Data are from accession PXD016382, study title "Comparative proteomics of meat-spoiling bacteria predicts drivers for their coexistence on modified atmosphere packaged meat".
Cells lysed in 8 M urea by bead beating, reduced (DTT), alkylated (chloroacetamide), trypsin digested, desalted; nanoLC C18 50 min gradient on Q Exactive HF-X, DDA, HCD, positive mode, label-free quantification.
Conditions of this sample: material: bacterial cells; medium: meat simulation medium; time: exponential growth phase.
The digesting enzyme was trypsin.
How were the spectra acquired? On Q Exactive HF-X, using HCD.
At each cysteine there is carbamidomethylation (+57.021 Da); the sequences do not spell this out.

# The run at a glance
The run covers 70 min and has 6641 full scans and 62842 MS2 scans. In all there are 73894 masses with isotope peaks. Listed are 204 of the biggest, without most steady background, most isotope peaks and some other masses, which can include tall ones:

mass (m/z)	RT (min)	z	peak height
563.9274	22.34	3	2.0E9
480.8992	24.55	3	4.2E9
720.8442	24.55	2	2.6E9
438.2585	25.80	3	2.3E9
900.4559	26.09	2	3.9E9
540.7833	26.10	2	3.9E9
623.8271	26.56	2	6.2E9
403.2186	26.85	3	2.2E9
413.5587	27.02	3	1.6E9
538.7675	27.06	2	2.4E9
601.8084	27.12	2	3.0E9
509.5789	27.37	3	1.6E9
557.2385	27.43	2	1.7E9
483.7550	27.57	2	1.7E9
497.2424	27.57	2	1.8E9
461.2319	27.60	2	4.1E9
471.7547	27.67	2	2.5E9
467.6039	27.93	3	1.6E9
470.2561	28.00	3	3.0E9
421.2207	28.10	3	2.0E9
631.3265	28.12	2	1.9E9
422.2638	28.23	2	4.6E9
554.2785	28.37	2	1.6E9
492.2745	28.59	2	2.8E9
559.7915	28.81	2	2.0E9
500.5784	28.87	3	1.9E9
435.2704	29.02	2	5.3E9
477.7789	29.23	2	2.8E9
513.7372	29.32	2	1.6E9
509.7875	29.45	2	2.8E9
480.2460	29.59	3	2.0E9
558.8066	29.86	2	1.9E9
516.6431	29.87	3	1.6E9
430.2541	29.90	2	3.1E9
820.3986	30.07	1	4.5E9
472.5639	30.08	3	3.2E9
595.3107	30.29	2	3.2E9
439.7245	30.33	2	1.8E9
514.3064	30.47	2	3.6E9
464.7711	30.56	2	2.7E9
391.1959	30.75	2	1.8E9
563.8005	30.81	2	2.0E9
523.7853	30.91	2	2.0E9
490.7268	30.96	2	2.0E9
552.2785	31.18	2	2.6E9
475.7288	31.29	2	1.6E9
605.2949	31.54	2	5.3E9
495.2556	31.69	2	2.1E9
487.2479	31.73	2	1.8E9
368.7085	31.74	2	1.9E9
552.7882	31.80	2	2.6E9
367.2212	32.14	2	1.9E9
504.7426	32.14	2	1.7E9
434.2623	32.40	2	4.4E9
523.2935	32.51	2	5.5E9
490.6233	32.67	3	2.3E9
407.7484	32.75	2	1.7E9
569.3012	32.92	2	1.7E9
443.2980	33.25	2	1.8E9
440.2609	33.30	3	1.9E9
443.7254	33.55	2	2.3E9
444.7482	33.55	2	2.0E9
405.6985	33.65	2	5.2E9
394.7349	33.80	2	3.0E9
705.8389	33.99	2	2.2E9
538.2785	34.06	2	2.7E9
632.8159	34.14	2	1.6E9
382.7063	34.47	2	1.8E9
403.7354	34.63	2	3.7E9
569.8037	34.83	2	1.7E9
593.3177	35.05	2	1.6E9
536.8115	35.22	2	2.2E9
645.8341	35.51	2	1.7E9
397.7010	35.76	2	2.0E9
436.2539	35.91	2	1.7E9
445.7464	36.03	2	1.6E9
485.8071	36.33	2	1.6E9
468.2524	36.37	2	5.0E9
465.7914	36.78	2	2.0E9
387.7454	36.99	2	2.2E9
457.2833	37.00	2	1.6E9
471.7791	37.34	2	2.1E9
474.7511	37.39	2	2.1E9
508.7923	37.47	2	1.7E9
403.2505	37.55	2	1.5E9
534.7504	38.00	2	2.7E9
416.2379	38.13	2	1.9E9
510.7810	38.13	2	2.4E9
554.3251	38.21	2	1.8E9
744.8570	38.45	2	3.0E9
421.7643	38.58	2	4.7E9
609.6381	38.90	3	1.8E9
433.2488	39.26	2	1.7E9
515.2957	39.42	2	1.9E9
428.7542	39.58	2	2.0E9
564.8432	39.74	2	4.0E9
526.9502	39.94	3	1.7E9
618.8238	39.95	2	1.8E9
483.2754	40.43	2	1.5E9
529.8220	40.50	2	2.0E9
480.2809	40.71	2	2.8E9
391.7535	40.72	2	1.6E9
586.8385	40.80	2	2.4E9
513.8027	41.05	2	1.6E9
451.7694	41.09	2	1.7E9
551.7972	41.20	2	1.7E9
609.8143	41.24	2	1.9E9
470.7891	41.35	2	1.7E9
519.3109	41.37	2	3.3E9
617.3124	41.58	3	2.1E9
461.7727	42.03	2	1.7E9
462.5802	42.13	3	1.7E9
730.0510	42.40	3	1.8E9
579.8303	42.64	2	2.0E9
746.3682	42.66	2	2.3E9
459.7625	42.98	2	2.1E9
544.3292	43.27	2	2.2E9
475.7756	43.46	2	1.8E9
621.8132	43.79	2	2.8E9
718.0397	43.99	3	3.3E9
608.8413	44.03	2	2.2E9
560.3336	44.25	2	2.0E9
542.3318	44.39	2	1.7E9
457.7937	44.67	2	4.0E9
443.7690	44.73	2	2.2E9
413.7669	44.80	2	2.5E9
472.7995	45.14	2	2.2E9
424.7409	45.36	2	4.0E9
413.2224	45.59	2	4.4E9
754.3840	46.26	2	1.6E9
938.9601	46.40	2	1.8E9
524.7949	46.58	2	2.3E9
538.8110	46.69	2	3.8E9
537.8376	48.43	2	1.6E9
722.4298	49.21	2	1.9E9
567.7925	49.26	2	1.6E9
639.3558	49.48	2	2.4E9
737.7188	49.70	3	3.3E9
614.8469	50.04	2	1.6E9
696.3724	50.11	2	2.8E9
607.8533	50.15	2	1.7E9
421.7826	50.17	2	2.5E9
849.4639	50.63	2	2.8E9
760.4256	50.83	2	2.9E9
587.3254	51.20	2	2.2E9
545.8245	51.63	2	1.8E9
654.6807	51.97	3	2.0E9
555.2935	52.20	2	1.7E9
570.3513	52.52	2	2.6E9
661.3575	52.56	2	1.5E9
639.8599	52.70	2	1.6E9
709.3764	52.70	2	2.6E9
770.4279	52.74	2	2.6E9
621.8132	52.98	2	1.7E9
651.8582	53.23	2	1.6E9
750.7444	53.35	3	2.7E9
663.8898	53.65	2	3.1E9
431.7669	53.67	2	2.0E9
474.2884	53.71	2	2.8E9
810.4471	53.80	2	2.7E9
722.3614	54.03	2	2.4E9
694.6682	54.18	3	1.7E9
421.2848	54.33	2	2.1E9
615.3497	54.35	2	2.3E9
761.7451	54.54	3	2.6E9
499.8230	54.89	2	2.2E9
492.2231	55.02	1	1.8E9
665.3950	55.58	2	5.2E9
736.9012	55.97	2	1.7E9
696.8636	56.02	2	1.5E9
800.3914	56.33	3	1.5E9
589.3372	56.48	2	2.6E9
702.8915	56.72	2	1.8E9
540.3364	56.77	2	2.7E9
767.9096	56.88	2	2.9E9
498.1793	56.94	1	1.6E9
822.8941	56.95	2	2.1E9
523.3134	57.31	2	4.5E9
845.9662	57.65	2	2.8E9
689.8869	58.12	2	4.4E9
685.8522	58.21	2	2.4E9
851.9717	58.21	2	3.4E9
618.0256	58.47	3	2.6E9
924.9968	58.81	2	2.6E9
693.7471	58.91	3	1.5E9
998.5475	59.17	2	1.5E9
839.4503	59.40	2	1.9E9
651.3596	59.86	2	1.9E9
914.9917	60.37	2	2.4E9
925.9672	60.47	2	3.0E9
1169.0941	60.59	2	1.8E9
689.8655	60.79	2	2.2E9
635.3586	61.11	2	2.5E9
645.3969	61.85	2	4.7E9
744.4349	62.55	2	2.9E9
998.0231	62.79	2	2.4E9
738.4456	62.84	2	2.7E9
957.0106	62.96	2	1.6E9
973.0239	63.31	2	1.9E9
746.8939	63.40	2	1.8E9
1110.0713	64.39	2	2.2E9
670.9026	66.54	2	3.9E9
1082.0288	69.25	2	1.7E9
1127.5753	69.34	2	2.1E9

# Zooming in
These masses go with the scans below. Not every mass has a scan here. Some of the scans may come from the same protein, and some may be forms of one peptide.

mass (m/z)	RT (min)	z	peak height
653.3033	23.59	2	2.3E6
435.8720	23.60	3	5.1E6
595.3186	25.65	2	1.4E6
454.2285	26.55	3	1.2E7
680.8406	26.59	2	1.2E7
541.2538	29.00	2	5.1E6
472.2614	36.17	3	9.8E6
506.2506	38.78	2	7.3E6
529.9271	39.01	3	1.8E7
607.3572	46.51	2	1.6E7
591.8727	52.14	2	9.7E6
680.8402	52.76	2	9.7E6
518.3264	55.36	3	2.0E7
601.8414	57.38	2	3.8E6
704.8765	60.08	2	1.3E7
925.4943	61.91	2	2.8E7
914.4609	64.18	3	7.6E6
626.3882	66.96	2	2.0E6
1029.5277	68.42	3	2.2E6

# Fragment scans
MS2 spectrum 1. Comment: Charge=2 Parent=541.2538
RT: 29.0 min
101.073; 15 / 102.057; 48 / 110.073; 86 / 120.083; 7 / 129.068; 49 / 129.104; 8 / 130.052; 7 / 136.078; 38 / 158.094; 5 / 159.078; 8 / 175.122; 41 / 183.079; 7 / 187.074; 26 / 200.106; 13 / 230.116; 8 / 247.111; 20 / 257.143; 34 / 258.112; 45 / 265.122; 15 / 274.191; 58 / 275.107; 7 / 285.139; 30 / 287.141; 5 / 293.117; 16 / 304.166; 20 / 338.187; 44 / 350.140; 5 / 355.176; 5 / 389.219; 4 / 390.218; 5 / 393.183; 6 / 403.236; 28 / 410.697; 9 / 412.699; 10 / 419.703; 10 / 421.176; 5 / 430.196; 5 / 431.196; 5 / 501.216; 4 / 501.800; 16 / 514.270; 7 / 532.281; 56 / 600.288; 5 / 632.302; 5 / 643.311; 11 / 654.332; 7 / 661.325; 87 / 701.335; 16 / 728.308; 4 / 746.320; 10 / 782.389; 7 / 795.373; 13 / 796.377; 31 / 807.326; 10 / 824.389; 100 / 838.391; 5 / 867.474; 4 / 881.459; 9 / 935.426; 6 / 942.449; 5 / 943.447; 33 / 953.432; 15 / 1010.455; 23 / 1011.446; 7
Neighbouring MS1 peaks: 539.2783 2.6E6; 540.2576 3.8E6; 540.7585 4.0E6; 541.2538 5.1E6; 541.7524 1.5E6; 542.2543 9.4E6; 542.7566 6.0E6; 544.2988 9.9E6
Leading candidate: AGEYEEVER - 99%
From: PTS lactose/cellobiose transporter subunit IIA (RAK27_02170, A0AAW9JPG8)
Ion assignments:
| m/z | ion |
|---|---|
| 824.389 | y6 |
| 661.325 | y5 |
| 532.281 | y4 |
| 129.068 | b2 |
| 102.057 | imm E |
| 258.112 | b3 |
| 175.122 | y1 |
| 136.078 | imm Y |
| 403.236 | y3 |
| 187.074 | int GE |
| 1010.455 | y8 |
| 304.166 | y2 |
| 293.117 | int EY |
| 265.122 | int EY-CO |
| 953.432 | y7 |
| 101.073 | a2 |
| 643.311 | y5-H2O |
| 412.699 | y6(2+) |
| 230.116 | a3 |
| 159.078 | int GE-CO |
| 514.270 | y4-H2O |
| 275.107 | int EY-H2O |
| 935.426 | y7-H2O |
| 393.183 | a4 |
| 350.140 | int GEY |
| 287.141 | y2-NH3 |
| 158.094 | y1-NH3 |
| 421.176 | b4 |

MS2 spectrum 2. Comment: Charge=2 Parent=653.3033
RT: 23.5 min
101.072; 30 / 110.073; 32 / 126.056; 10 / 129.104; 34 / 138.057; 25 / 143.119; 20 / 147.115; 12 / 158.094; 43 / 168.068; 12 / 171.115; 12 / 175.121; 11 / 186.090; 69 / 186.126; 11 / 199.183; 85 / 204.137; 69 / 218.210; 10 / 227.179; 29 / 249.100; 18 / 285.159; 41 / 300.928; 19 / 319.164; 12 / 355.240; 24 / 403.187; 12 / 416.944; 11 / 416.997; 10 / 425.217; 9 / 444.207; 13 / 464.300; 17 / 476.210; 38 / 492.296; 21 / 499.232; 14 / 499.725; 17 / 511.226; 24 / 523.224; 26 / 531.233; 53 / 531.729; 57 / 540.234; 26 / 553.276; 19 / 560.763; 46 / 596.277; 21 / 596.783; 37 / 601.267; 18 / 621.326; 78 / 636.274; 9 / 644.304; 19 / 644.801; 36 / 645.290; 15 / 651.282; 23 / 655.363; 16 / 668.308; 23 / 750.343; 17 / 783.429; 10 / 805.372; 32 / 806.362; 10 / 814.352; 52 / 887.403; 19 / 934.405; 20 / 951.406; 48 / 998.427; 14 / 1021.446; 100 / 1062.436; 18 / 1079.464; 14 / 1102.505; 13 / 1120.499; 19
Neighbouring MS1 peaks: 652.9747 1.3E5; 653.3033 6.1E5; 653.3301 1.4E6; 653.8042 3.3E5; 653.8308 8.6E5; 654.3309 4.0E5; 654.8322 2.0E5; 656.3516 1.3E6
Leading candidate: NAVSEHDQYSR - 99%
From: Probable dual-specificity RNA methyltransferase RlmN (rlmN, A0AAW9K3E4)
Ion assignments:
| m/z | ion |
|---|---|
| 1021.446 | y8 |
| 186.090 | b2 |
| 560.763 | y9(2+) |
| 158.094 | a2 |
| 285.159 | b3 |
| 644.801 | precursor-NH3(2+) |
| 805.372 | y6 |
| 110.073 | imm H |
| 101.072 | imm Q |
| 511.226 | y8(2+) |
| 668.308 | y5 |
| 651.282 | y5-NH3 |
| 596.277 | y10(2+) |
| 934.405 | y7 |
| 553.276 | y4 |
| 644.304 | precursor-H2O(2+) |
| 1120.499 | y9 |
| 1102.505 | y9-H2O |
| 403.187 | y6(2+) |
| 175.121 | y1 |
| 425.217 | y3 |

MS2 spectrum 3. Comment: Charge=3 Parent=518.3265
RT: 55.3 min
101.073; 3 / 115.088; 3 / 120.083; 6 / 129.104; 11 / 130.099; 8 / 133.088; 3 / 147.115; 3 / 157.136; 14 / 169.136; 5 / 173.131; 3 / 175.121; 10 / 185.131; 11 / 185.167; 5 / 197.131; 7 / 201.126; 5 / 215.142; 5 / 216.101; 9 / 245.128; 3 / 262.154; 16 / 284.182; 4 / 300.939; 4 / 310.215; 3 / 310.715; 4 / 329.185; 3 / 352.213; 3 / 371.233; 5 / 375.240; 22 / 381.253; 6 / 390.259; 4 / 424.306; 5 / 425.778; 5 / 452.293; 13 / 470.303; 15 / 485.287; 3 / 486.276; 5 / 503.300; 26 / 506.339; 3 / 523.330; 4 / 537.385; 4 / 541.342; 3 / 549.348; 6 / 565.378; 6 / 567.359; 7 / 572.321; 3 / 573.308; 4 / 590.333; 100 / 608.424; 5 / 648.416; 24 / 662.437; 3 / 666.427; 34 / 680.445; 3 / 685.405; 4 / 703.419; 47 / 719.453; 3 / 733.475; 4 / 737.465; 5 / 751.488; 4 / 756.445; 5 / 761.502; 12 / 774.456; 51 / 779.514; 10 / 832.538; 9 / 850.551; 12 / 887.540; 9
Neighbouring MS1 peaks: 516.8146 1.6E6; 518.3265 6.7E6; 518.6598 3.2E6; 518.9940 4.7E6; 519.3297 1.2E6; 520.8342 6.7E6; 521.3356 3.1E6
Leading candidate: ELKVPVIALSQLSR - 99%
From: Replicative DNA helicase (dnaB, A0AAW9K1Z6)
Ion assignments:
| m/z | ion |
|---|---|
| 590.333 | y5 |
| 774.456 | y7 |
| 703.419 | y6 |
| 666.427 | b6 |
| 503.300 | y4 |
| 648.416 | b6-H2O |
| 375.240 | y3 |
| 262.154 | y2 |
| 470.303 | b4 |
| 157.136 | int IA-CO |
| 452.293 | b4-H2O |
| 850.551 | b8 |
| 761.502 | b7-H2O |
| 185.131 | int IA |
| 175.121 | y1 |
| 779.514 | b7 |
| 832.538 | b8-H2O |
| 887.540 | y8 |
| 216.101 | int SQ |
| 567.359 | b5 |
| 197.131 | int VP |
| 381.253 | b7-H2O(2+) |
| 549.348 | b5-H2O |
| 756.445 | y7-H2O |
| 486.276 | y4-NH3 |
| 169.136 | int VP-CO |
| 201.126 | int LS |
| 425.778 | b8(2+) |
| 371.233 | b3 |
| 215.142 | a2 |
| 573.308 | y5-NH3 |
| 685.405 | y6-H2O |
| 390.259 | b7(2+) |
| 284.182 | b5(2+) |
| 173.131 | int LS-CO |
| 572.321 | y5-H2O |
| 352.213 | y6(2+) |
| 310.215 | int PVI |
| 245.128 | y2-NH3 |
| 101.073 | imm Q |
| 485.287 | y4-H2O |
| 329.185 | int LSQ |

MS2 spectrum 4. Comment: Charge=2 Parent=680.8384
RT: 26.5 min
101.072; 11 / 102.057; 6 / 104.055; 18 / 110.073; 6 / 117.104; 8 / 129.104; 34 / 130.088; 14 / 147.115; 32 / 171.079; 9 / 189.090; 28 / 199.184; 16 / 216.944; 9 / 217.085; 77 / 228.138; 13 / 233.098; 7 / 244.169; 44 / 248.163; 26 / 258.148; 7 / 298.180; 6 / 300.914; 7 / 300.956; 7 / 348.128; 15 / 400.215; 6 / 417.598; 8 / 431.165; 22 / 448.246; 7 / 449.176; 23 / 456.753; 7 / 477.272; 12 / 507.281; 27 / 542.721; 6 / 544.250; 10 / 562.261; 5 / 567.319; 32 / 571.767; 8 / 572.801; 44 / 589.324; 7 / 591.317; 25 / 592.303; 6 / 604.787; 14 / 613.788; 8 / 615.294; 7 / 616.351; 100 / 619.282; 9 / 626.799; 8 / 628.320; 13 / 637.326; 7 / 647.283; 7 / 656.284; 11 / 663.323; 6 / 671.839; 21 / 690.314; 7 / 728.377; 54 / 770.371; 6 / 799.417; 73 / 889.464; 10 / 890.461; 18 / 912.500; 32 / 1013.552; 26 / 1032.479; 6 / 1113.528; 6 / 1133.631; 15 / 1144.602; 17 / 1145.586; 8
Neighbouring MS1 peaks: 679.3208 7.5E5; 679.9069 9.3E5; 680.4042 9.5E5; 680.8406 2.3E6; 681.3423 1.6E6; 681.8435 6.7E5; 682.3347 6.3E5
Leading candidate: SEMTLAHNTQTK - 99%
From: PTS lactose/cellobiose transporter subunit IIA (RAK27_02170, A0AAW9JPG8)
Ion assignments:
| m/z | ion |
|---|---|
| 217.085 | b2 |
| 799.417 | y7 |
| 728.377 | y6 |
| 572.801 | y10(2+) |
| 129.104 | y1-H2O |
| 912.500 | y8 |
| 147.115 | y1 |
| 189.090 | a2 |
| 507.281 | y9(2+) |
| 248.163 | y2 |
| 1013.552 | y9 |
| 591.317 | y5 |
| 449.176 | b4 |
| 431.165 | b4-H2O |
| 671.839 | precursor-H2O(2+) |
| 104.055 | imm M |
| 1144.602 | y10 |
| 348.128 | b3 |
| 130.088 | y1-NH3 |
| 628.320 | y11-H2O(2+) |
| 477.272 | y4 |
| 101.072 | imm Q |
| 544.250 | b5-H2O |
| 615.294 | b6-H2O |
| 233.098 | int MT |
| 448.246 | y8-NH3(2+) |
| 456.753 | y8(2+) |
| 637.326 | y11(2+) |
| 110.073 | imm H |
| 102.057 | imm E |
| 400.215 | y7(2+) |
| 562.261 | b5 |

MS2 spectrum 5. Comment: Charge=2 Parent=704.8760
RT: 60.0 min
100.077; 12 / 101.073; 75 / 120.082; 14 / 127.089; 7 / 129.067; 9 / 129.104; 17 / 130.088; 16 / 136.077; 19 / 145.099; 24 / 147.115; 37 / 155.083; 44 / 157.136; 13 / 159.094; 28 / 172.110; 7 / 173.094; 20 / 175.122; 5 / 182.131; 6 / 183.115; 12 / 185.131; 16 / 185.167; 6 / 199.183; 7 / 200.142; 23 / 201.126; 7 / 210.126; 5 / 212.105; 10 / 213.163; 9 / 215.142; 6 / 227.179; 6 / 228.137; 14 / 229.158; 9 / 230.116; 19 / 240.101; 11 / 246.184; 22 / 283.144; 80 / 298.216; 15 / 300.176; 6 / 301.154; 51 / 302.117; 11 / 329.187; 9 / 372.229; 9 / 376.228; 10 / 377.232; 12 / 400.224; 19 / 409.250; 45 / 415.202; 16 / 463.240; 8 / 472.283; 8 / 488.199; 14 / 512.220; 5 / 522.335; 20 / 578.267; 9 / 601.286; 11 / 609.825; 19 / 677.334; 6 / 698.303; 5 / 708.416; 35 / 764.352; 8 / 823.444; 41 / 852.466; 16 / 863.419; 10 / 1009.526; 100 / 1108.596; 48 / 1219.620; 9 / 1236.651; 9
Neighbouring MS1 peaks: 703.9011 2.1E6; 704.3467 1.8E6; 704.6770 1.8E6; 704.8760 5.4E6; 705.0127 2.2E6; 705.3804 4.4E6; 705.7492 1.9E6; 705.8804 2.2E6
Leading candidate: ATQVWDWLYVK - 99%
From: Probable dual-specificity RNA methyltransferase RlmN (rlmN, A0AAW9K3E4)
Ion assignments:
| m/z | ion |
|---|---|
| 1009.526 | y7 |
| 283.144 | b3-H2O |
| 101.073 | imm Q |
| 301.154 | b3 |
| 1108.596 | y8 |
| 409.250 | y3 |
| 155.083 | b2-H2O |
| 823.444 | y6 |
| 147.115 | y1 |
| 708.416 | y5 |
| 159.094 | imm W |
| 145.099 | a2 |
| 200.142 | int QV-CO |
| 246.184 | y2 |
| 522.335 | y4 |
| 173.094 | b2 |
| 136.077 | imm Y |
| 609.825 | y9-H2O(2+) |
| 230.116 | int TQ |
| 400.224 | b4 |
| 129.104 | y1-H2O |
| 415.202 | int DWL |
| 130.088 | y1-NH3 |
| 228.137 | int QV |
| 488.199 | int WDW |
| 601.286 | int WDWL |
| 302.117 | int WD |
| 376.228 | int LYV |
| 212.105 | int TQ-H2O |
| 372.229 | a4 |
| 1236.651 | y9 |
| 1219.620 | y9-NH3 |
| 329.187 | int TQV |
| 578.267 | int DWLY |
| 229.158 | y2-NH3 |
| 463.240 | int WLY |
| 300.176 | int WL |

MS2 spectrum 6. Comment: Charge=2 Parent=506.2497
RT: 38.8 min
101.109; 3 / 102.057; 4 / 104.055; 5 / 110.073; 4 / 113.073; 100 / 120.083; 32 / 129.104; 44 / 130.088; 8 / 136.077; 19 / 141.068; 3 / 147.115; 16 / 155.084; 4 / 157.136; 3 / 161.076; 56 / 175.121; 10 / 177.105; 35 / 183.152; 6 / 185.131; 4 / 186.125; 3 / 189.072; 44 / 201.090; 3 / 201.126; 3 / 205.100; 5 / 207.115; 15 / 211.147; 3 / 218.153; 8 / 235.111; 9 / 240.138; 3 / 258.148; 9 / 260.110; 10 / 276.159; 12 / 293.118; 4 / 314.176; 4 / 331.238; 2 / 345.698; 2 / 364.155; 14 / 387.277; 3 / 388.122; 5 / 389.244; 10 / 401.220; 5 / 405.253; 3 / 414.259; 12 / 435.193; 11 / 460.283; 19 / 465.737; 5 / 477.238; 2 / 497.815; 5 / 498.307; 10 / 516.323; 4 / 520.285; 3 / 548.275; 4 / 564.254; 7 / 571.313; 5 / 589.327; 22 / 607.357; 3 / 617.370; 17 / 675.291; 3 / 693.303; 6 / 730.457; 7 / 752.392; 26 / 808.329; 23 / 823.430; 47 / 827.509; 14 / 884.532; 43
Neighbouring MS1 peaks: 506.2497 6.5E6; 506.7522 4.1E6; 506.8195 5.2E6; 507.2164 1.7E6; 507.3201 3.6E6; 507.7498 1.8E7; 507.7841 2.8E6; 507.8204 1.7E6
Leading candidate: GMAYEALEK - 99%
From: PTS lactose/cellobiose transporter subunit IIA (RAK27_02170, A0AAW9JPG8)
Ion assignments:
| m/z | ion |
|---|---|
| 161.076 | a2 |
| 823.430 | y7 |
| 129.104 | y1-H2O |
| 189.072 | b2 |
| 752.392 | y6 |
| 589.327 | y5 |
| 136.077 | imm Y |
| 460.283 | y4 |
| 147.115 | y1 |
| 364.155 | int AYE |
| 276.159 | y2 |
| 435.193 | int AYEA |
| 389.244 | y3 |
| 260.110 | b3 |
| 258.148 | y2-H2O |
| 130.088 | y1-NH3 |
| 104.055 | imm M |
| 571.313 | y5-H2O |
| 314.176 | int EAL |
| 102.057 | imm E |
| 101.109 | imm K |
| 477.238 | int YEAL |
Another precursor seems to contribute: KGPLTEVLR (2+, m/z 506.82): y1 175.121, b2 186.125, y3 387.277, y4 516.323, y5 617.370, y6 730.457, y7 827.509, y8 884.532

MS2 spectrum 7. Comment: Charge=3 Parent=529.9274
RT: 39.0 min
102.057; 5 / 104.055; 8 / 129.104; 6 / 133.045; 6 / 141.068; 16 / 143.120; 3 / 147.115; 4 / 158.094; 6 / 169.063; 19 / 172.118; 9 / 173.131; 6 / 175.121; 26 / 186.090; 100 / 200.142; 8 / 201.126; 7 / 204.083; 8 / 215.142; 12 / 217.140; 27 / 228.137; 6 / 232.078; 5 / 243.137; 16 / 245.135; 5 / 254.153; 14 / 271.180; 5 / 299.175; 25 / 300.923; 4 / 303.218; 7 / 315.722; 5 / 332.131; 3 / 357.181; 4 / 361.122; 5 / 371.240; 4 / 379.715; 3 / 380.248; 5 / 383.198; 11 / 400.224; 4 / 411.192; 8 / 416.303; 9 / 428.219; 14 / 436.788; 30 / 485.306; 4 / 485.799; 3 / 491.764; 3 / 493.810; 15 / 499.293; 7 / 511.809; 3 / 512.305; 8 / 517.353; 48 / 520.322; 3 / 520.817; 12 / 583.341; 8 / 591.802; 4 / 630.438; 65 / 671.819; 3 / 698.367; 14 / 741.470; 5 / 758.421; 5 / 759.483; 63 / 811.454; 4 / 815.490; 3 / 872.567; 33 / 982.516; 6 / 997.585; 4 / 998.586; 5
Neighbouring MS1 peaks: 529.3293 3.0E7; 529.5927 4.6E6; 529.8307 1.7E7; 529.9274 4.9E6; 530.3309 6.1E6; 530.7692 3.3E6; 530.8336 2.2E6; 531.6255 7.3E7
Leading candidate: MLCAEGNIDASHLR with an M+1 precursor - 95%
From: Replicative DNA helicase (dnaB, A0AAW9K1Z6)
Ion assignments:
| m/z | ion |
|---|---|
| 217.140 | a2 |
| 175.121 | y1 |
| 698.367 | y6 |
| 104.055 | imm M |
| 583.341 | y5 |
| 512.305 | y4 |
| 133.045 | imm C(cam) |
| 982.516 | y9 |
| 158.094 | y1-NH3 |
| 245.135 | b2 |
| 102.057 | imm E |
| 271.180 | y2-NH3 |
| 811.454 | y7 |
| 591.802 | y11(2+) |
| 491.764 | y9(2+) |
| 671.819 | y12(2+) |

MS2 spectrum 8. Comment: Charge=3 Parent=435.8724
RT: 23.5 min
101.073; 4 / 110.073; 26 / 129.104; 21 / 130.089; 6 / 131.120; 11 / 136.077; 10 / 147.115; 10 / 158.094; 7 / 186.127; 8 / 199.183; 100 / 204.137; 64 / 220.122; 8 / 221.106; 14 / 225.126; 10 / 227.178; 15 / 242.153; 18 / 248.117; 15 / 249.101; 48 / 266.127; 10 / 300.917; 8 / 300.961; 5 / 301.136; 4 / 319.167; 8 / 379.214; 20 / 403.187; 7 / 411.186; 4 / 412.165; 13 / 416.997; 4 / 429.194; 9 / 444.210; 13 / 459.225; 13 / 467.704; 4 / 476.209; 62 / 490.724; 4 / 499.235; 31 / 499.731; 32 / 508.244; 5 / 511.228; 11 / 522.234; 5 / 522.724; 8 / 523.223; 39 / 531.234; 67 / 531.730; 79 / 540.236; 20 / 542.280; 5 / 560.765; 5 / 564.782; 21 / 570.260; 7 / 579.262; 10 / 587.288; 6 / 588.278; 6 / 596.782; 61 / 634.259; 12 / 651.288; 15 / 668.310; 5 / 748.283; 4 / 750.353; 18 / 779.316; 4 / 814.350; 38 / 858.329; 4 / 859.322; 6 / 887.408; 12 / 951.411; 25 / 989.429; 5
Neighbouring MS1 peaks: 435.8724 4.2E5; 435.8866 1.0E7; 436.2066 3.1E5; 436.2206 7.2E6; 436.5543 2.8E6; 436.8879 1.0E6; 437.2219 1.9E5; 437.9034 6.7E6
The same neutral mass as scan 2, in a different charge state and at about the same time. The peaks in common include that scan's y5, y6(2+), y8(2+) and y9(2+).
Leading candidate: NAVSEHDQYSR - 80%
From: Probable dual-specificity RNA methyltransferase RlmN (rlmN, A0AAW9K3E4), if the peptide is right
Ion assignments:
| m/z | ion |
|---|---|
| 110.073 | imm H |
| 651.288 | y5-NH3 |
| 511.228 | y8(2+) |
| 136.077 | imm Y |
| 522.724 | b9(2+) |
| 403.187 | y6(2+) |
| 158.094 | a2 |
| 668.310 | y5 |
| 560.765 | y9(2+) |
| 101.073 | imm Q |
| 467.704 | y7(2+) |

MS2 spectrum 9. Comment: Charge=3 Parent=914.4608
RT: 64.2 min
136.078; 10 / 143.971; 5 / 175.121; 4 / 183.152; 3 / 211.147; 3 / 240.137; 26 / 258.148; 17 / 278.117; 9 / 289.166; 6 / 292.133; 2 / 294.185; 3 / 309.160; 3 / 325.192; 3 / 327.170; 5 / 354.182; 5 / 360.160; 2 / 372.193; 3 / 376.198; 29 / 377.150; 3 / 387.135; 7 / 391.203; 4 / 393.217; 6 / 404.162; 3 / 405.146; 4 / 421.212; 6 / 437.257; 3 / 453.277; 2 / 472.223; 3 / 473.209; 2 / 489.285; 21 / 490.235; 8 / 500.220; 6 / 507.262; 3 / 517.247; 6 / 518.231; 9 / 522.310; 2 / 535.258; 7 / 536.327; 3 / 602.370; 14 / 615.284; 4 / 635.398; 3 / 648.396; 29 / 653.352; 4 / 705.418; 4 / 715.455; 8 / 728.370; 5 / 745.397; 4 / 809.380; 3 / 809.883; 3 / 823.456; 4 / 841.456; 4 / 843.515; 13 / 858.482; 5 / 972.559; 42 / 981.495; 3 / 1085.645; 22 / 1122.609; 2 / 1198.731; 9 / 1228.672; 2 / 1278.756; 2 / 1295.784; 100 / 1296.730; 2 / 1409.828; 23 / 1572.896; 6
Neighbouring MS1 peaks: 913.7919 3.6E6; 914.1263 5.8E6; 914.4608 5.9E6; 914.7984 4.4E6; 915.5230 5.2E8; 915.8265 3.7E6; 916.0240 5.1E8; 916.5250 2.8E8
Leading candidate: VSHIVVMGIGEPFDNYDNVMSFLR with an M+2 precursor - 90%
From: Probable dual-specificity RNA methyltransferase RlmN (rlmN, A0AAW9K3E4)
Ion assignments:
| m/z | ion |
|---|---|
| 136.078 | imm Y |
| 175.121 | y1 |
| 653.352 | y5 |
| 823.456 | b8 |
| 809.883 | y13(2+) iso1 |
| 536.327 | b5 |
| 635.398 | b6 |
| 437.257 | b4 |
| 981.495 | y8 |
| 809.380 | y13(2+) |
| 522.310 | y4 |
| 1122.609 | b11 |

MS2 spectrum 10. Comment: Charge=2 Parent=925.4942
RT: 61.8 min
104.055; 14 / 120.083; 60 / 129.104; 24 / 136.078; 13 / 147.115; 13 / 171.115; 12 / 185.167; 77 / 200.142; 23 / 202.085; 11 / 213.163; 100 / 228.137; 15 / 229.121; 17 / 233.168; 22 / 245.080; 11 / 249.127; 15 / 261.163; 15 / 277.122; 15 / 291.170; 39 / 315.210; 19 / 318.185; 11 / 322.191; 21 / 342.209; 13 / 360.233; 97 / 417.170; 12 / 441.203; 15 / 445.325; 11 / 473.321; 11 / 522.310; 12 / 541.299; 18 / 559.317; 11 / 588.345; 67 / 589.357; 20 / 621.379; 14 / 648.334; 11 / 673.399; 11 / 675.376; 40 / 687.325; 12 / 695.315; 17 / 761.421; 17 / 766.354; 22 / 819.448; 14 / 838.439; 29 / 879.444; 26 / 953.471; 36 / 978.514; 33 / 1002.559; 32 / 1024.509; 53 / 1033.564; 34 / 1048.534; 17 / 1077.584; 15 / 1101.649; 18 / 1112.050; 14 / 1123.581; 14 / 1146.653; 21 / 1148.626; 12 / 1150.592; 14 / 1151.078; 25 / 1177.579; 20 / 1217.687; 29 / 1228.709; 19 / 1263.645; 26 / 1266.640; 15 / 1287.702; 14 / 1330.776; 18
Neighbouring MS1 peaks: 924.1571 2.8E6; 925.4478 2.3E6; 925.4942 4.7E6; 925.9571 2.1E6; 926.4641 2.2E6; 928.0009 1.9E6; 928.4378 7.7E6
Leading candidate: NSNGFLAISDVLNSSIAK - 90%
From: Replicative DNA helicase (dnaB, A0AAW9K1Z6)
Ion assignments:
| m/z | ion |
|---|---|
| 120.083 | imm F |
| 1033.564 | y10 |
| 1217.687 | y12 |
| 129.104 | y1-H2O |
| 200.142 | y2-H2O |
| 1146.653 | y11 |
| 1330.776 | y13 |
| 147.115 | y1 |
| 687.325 | b7-NH3 |
| 202.085 | b2 |
Another precursor seems to contribute: GIMNGIDAVVLASGNDFR (2+, m/z 924.98): b2 171.115, y2 322.191, y6 695.315, y7 766.354, y8 879.444, y9 978.514, y10 1077.584, y11 1148.626, y12 1263.645

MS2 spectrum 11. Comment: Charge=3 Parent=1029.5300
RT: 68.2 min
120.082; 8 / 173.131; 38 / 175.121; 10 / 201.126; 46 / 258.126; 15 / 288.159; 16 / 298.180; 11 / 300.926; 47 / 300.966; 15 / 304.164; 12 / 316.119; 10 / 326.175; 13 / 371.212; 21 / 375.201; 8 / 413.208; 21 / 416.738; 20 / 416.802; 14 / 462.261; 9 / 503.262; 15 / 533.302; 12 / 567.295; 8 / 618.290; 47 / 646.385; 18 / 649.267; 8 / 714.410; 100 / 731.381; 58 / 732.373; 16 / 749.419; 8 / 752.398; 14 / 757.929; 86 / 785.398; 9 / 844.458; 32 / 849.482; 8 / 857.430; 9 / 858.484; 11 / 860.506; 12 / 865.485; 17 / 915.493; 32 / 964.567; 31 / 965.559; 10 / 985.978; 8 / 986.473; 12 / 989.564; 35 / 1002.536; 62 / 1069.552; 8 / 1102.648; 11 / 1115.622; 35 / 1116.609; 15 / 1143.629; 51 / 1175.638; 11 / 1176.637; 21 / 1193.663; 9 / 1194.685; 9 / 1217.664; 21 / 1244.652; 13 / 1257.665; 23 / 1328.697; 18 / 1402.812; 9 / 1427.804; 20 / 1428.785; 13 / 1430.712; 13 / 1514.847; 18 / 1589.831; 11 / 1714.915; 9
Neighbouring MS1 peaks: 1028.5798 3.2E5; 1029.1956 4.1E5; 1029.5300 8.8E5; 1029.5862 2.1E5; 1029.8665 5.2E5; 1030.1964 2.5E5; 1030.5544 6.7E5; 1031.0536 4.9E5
Leading candidate: LIHTATDIVTQGFEEGEELSAILDQAER with an M+1 precursor - 98%
From: Replicative DNA helicase (dnaB, A0AAW9K1Z6)
Ion assignments:
| m/z | ion |
|---|---|
| 1002.536 | y9 |
| 731.381 | y6 |
| 618.290 | y5 |
| 1115.622 | y10 |
| 844.458 | y7 |
| 915.493 | y8 |
| 1176.637 | b11-NH3 |
| 865.485 | b8 |
| 503.262 | y4 |
| 752.398 | b7 |
| 1244.652 | y11 |
| 1430.712 | y13 |
| 533.302 | b10(2+) |
| 304.164 | y2 |
| 986.473 | b18(2+) iso1 |
| 1175.638 | b11-H2O |
| 175.121 | y1 |
| 316.119 | int EEG |
| 1193.663 | b11 |
| 375.201 | y3 |
| 985.978 | b18(2+) |
| 120.082 | imm F |

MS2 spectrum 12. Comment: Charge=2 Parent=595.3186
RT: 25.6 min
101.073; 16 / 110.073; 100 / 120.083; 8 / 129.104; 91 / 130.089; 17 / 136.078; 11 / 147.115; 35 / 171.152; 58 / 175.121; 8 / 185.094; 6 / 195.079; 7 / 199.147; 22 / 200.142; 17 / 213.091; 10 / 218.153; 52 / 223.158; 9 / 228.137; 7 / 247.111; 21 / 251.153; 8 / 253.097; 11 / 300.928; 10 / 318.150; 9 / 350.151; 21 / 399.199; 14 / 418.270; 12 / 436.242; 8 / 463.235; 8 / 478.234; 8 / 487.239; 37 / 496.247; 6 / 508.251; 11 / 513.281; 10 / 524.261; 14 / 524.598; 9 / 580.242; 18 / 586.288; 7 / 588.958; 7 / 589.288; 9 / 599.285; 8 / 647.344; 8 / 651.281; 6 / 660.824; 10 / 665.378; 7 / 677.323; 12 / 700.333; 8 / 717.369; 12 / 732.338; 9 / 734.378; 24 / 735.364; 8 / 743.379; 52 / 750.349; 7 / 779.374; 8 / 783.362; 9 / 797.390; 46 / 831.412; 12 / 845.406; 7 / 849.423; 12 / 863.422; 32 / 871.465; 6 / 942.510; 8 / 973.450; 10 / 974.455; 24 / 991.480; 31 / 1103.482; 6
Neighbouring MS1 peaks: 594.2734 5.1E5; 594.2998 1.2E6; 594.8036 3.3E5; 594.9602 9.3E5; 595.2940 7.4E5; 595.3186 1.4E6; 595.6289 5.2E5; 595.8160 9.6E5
Leading candidate: VVQESNDGTIK - 90%
From: Probable dual-specificity RNA methyltransferase RlmN (rlmN, A0AAW9K3E4)
Ion assignments:
| m/z | ion |
|---|---|
| 129.104 | y1-H2O |
| 171.152 | a2 |
| 487.239 | y9-H2O(2+) |
| 147.115 | y1 |
| 863.422 | y8 |
| 991.480 | y9 |
| 974.455 | y9-NH3 |
| 734.378 | y7 |
| 199.147 | b2 |
| 130.089 | y1-NH3 |
| 101.073 | imm Q |
| 418.270 | y4 |
| 647.344 | y6 |
| 845.406 | y8-H2O |
| 496.247 | y9(2+) |

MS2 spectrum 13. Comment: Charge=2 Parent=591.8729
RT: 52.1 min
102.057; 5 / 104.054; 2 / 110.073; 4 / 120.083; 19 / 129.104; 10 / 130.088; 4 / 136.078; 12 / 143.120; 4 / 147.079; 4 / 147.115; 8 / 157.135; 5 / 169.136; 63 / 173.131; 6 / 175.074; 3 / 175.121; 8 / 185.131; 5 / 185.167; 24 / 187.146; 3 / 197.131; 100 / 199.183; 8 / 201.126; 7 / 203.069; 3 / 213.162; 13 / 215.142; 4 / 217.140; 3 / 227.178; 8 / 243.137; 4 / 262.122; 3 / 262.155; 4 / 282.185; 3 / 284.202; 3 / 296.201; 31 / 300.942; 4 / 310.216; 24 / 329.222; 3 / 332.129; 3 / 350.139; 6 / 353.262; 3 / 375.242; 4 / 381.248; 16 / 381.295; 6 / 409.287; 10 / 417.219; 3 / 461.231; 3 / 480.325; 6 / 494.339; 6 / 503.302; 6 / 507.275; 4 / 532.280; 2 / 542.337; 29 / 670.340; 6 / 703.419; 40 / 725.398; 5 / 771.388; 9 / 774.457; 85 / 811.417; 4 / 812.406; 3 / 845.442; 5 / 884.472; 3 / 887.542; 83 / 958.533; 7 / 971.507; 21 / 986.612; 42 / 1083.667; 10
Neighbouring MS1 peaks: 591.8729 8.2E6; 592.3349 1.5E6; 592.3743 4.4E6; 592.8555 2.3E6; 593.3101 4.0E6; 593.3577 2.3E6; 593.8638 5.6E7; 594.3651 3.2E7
Compared with scan 3, the neutral mass is about 370.23 Da lighter. Recurring here: that scan's y1, y2, y3, y4, y6, y7 and y8. Shifted by that mass: scan 3's b5 to 197.131 (b2 here), b6 to 296.201 (b3 here), b7 to 409.287 (b4 here), b8 to 480.325 (b5 here).
Leading candidate: VPVIALSQLSR - 99%
From: Replicative DNA helicase (dnaB, A0AAW9K1Z6)
Ion assignments:
| m/z | ion |
|---|---|
| 197.131 | b2 |
| 774.457 | y7 |
| 887.542 | y8 |
| 169.136 | a2 |
| 986.612 | y9 |
| 703.419 | y6 |
| 296.201 | b3 |
| 542.337 | y10(2+) |
| 310.216 | int PVI |
| 185.167 | int VI-CO |
| 213.162 | int VI |
| 1083.667 | y10 |
| 409.287 | b4 |
| 175.121 | y1 |
| 201.126 | int LS |
| 480.325 | b5 |
| 494.339 | int PVIAL |
| 173.131 | int LS-CO |
| 503.302 | y4 |
| 185.131 | int IA |
| 157.135 | int IA-CO |
| 262.155 | y2 |
| 375.242 | y3 |
| 284.202 | int VIA |

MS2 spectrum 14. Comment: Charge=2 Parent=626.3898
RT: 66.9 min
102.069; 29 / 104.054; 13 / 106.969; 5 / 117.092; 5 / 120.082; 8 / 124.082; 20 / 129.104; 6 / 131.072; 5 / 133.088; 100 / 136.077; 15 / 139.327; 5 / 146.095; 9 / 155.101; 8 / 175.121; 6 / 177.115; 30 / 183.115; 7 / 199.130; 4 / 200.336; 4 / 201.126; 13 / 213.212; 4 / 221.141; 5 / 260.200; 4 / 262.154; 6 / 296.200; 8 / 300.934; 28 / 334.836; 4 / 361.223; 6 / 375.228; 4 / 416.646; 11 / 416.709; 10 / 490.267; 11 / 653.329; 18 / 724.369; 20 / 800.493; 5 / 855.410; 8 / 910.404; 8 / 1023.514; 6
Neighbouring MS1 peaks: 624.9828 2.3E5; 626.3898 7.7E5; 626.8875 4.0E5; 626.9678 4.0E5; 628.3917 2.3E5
Leading candidate: none found

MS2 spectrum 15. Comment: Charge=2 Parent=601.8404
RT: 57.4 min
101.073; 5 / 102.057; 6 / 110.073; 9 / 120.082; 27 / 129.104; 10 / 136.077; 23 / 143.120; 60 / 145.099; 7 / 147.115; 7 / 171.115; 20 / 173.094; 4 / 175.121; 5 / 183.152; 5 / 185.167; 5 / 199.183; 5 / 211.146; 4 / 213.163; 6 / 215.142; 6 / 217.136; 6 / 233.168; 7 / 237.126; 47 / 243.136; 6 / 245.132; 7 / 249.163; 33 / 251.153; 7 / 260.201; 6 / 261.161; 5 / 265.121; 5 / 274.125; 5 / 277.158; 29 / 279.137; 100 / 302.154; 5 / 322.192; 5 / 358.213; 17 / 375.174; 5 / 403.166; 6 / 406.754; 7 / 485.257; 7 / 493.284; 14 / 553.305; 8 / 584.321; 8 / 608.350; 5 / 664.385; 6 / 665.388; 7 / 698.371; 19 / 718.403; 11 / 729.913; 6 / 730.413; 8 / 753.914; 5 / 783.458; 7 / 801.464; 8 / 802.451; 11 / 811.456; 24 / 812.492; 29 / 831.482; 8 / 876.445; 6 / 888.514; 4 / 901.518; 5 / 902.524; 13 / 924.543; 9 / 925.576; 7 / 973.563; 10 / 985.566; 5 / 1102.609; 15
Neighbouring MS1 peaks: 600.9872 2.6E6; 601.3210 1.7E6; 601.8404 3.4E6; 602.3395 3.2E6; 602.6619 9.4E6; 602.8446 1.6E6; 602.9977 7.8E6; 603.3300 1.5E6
Leading candidate: HLAYVNLIPY - 99%
From: Probable dual-specificity RNA methyltransferase RlmN (rlmN, A0AAW9K3E4)
Ion assignments:
| m/z | ion |
|---|---|
| 279.137 | y2 |
| 811.456 | b7 |
| 136.077 | imm Y |
| 698.371 | b6 |
| 924.543 | b8 |
| 110.073 | imm H |
| 584.321 | b5 |
| 485.257 | b4 |
| 783.458 | a7 |
| 251.153 | b2 |
| 322.192 | b3 |

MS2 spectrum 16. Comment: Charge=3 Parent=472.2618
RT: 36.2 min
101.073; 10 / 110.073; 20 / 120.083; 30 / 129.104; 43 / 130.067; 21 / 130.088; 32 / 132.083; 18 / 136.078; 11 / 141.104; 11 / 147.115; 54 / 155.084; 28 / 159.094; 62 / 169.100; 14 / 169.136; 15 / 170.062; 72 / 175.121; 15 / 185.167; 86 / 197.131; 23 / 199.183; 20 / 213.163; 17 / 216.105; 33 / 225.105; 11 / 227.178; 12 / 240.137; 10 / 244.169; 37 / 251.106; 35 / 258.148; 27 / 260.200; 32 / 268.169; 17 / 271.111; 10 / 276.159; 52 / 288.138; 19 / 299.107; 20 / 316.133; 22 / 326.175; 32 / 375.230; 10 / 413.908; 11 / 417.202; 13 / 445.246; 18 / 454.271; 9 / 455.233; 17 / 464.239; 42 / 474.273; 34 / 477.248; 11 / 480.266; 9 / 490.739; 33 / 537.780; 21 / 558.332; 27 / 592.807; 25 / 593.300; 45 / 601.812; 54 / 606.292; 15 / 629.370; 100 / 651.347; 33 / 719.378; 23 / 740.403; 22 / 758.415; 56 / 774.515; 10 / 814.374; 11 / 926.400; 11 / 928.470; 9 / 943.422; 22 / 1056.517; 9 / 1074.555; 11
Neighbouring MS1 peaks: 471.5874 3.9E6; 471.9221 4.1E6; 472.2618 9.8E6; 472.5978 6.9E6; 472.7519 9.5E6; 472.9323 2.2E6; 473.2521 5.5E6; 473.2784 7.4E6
Leading candidate: LVQDEIRGDEIK - 99%
From: PTS lactose/cellobiose transporter subunit IIA (RAK27_02170, A0AAW9JPG8)
Ion assignments:
| m/z | ion |
|---|---|
| 185.167 | a2 |
| 601.812 | y10(2+) |
| 147.115 | y1 |
| 593.300 | y10-NH3(2+) |
| 129.104 | y1-H2O |
| 651.347 | y11(2+) |
| 130.088 | y1-NH3 |
| 260.200 | y2 |
| 592.807 | y10-H2O(2+) |
| 537.780 | y9(2+) |
| 213.163 | b2 |
| 1074.555 | y9 |
| 101.073 | imm Q |
| 480.266 | y8(2+) |
Another precursor seems to contribute: WEALSNPK (2+, m/z 472.75): y2 244.169, b2 316.133, y4 445.246, y5 558.332, y6 629.370, y7 758.415

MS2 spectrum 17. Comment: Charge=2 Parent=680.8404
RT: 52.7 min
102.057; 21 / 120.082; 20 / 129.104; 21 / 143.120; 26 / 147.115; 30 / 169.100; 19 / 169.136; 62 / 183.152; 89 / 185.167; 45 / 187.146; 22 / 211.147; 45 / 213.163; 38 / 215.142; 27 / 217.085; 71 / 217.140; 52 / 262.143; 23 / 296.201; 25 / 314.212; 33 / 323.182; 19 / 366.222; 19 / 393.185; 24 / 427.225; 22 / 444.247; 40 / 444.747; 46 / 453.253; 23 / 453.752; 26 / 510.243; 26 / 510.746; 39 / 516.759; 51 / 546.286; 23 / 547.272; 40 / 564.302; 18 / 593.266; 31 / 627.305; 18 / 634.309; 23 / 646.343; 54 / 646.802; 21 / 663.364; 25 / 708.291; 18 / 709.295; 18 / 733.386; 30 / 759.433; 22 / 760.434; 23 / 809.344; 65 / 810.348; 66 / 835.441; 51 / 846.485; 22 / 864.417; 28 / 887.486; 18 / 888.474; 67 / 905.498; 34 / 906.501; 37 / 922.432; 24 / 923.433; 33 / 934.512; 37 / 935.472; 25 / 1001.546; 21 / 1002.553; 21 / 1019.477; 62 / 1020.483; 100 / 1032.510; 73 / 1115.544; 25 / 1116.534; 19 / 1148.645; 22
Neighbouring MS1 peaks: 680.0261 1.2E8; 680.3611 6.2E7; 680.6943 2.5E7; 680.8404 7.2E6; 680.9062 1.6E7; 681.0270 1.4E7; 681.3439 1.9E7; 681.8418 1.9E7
Leading candidate: LMDAVDYYLEK with an M+1 precursor - 30%
From: Probable dual-specificity RNA methyltransferase RlmN (rlmN, A0AAW9K3E4), if the peptide is right
Ion assignments:
| m/z | ion |
|---|---|
| 217.140 | a2 |
| 147.115 | y1 |
| 1115.544 | y9 |

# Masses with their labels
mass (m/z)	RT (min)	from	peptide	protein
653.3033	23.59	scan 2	NAVSEHDQYSR	rlmN
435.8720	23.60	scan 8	NAVSEHDQYSR (uncertain)	rlmN, if the peptide is right
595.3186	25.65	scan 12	VVQESNDGTIK	rlmN
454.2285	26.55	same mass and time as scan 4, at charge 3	SEMTLAHNTQTK	PTS lactose/cellobiose transporter subunit IIA (A0AAW9JPG8)
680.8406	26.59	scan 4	SEMTLAHNTQTK	PTS lactose/cellobiose transporter subunit IIA (A0AAW9JPG8)
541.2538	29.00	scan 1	AGEYEEVER	PTS lactose/cellobiose transporter subunit IIA (A0AAW9JPG8)
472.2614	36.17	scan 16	LVQDEIRGDEIK	PTS lactose/cellobiose transporter subunit IIA (A0AAW9JPG8)
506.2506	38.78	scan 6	GMAYEALEK	PTS lactose/cellobiose transporter subunit IIA (A0AAW9JPG8)
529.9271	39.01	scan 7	MLCAEGNIDASHLR with an M+1 precursor	dnaB
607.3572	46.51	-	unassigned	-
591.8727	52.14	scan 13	VPVIALSQLSR	dnaB
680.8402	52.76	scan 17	LMDAVDYYLEK with an M+1 precursor (only a guess)	rlmN, if the peptide is right
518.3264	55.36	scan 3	ELKVPVIALSQLSR	dnaB
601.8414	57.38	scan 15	HLAYVNLIPY	rlmN
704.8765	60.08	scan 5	ATQVWDWLYVK	rlmN
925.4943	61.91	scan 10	NSNGFLAISDVLNSSIAK	dnaB
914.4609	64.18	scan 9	VSHIVVMGIGEPFDNYDNVMSFLR with an M+2 precursor	rlmN
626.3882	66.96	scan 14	unassigned	-
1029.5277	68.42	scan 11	LIHTATDIVTQGFEEGEELSAILDQAER with an M+1 precursor	dnaB

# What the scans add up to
- Scans 1, 4, 6 and 16: 4 peptides of PTS lactose/cellobiose transporter subunit IIA (RAK27_02170, A0AAW9JPG8). These scans cover residues 17-25, 28-36 and 43-66 of its 103 residues.
- Scans 2, 5, 9, 12 and 15: 5 peptides of Probable dual-specificity RNA methyltransferase RlmN (rlmN, A0AAW9K3E4). These scans cover residues 28-38, 70-80, 155-178 and 287-307 of its 356 residues. Scans 8 and 17 may belong here too.
- Scans 3, 7, 10, 11 and 13: 5 peptides of Replicative DNA helicase (dnaB, A0AAW9K1Z6). These scans cover residues 119-146, 156-173, 252-265 and 352-365 of its 462 residues.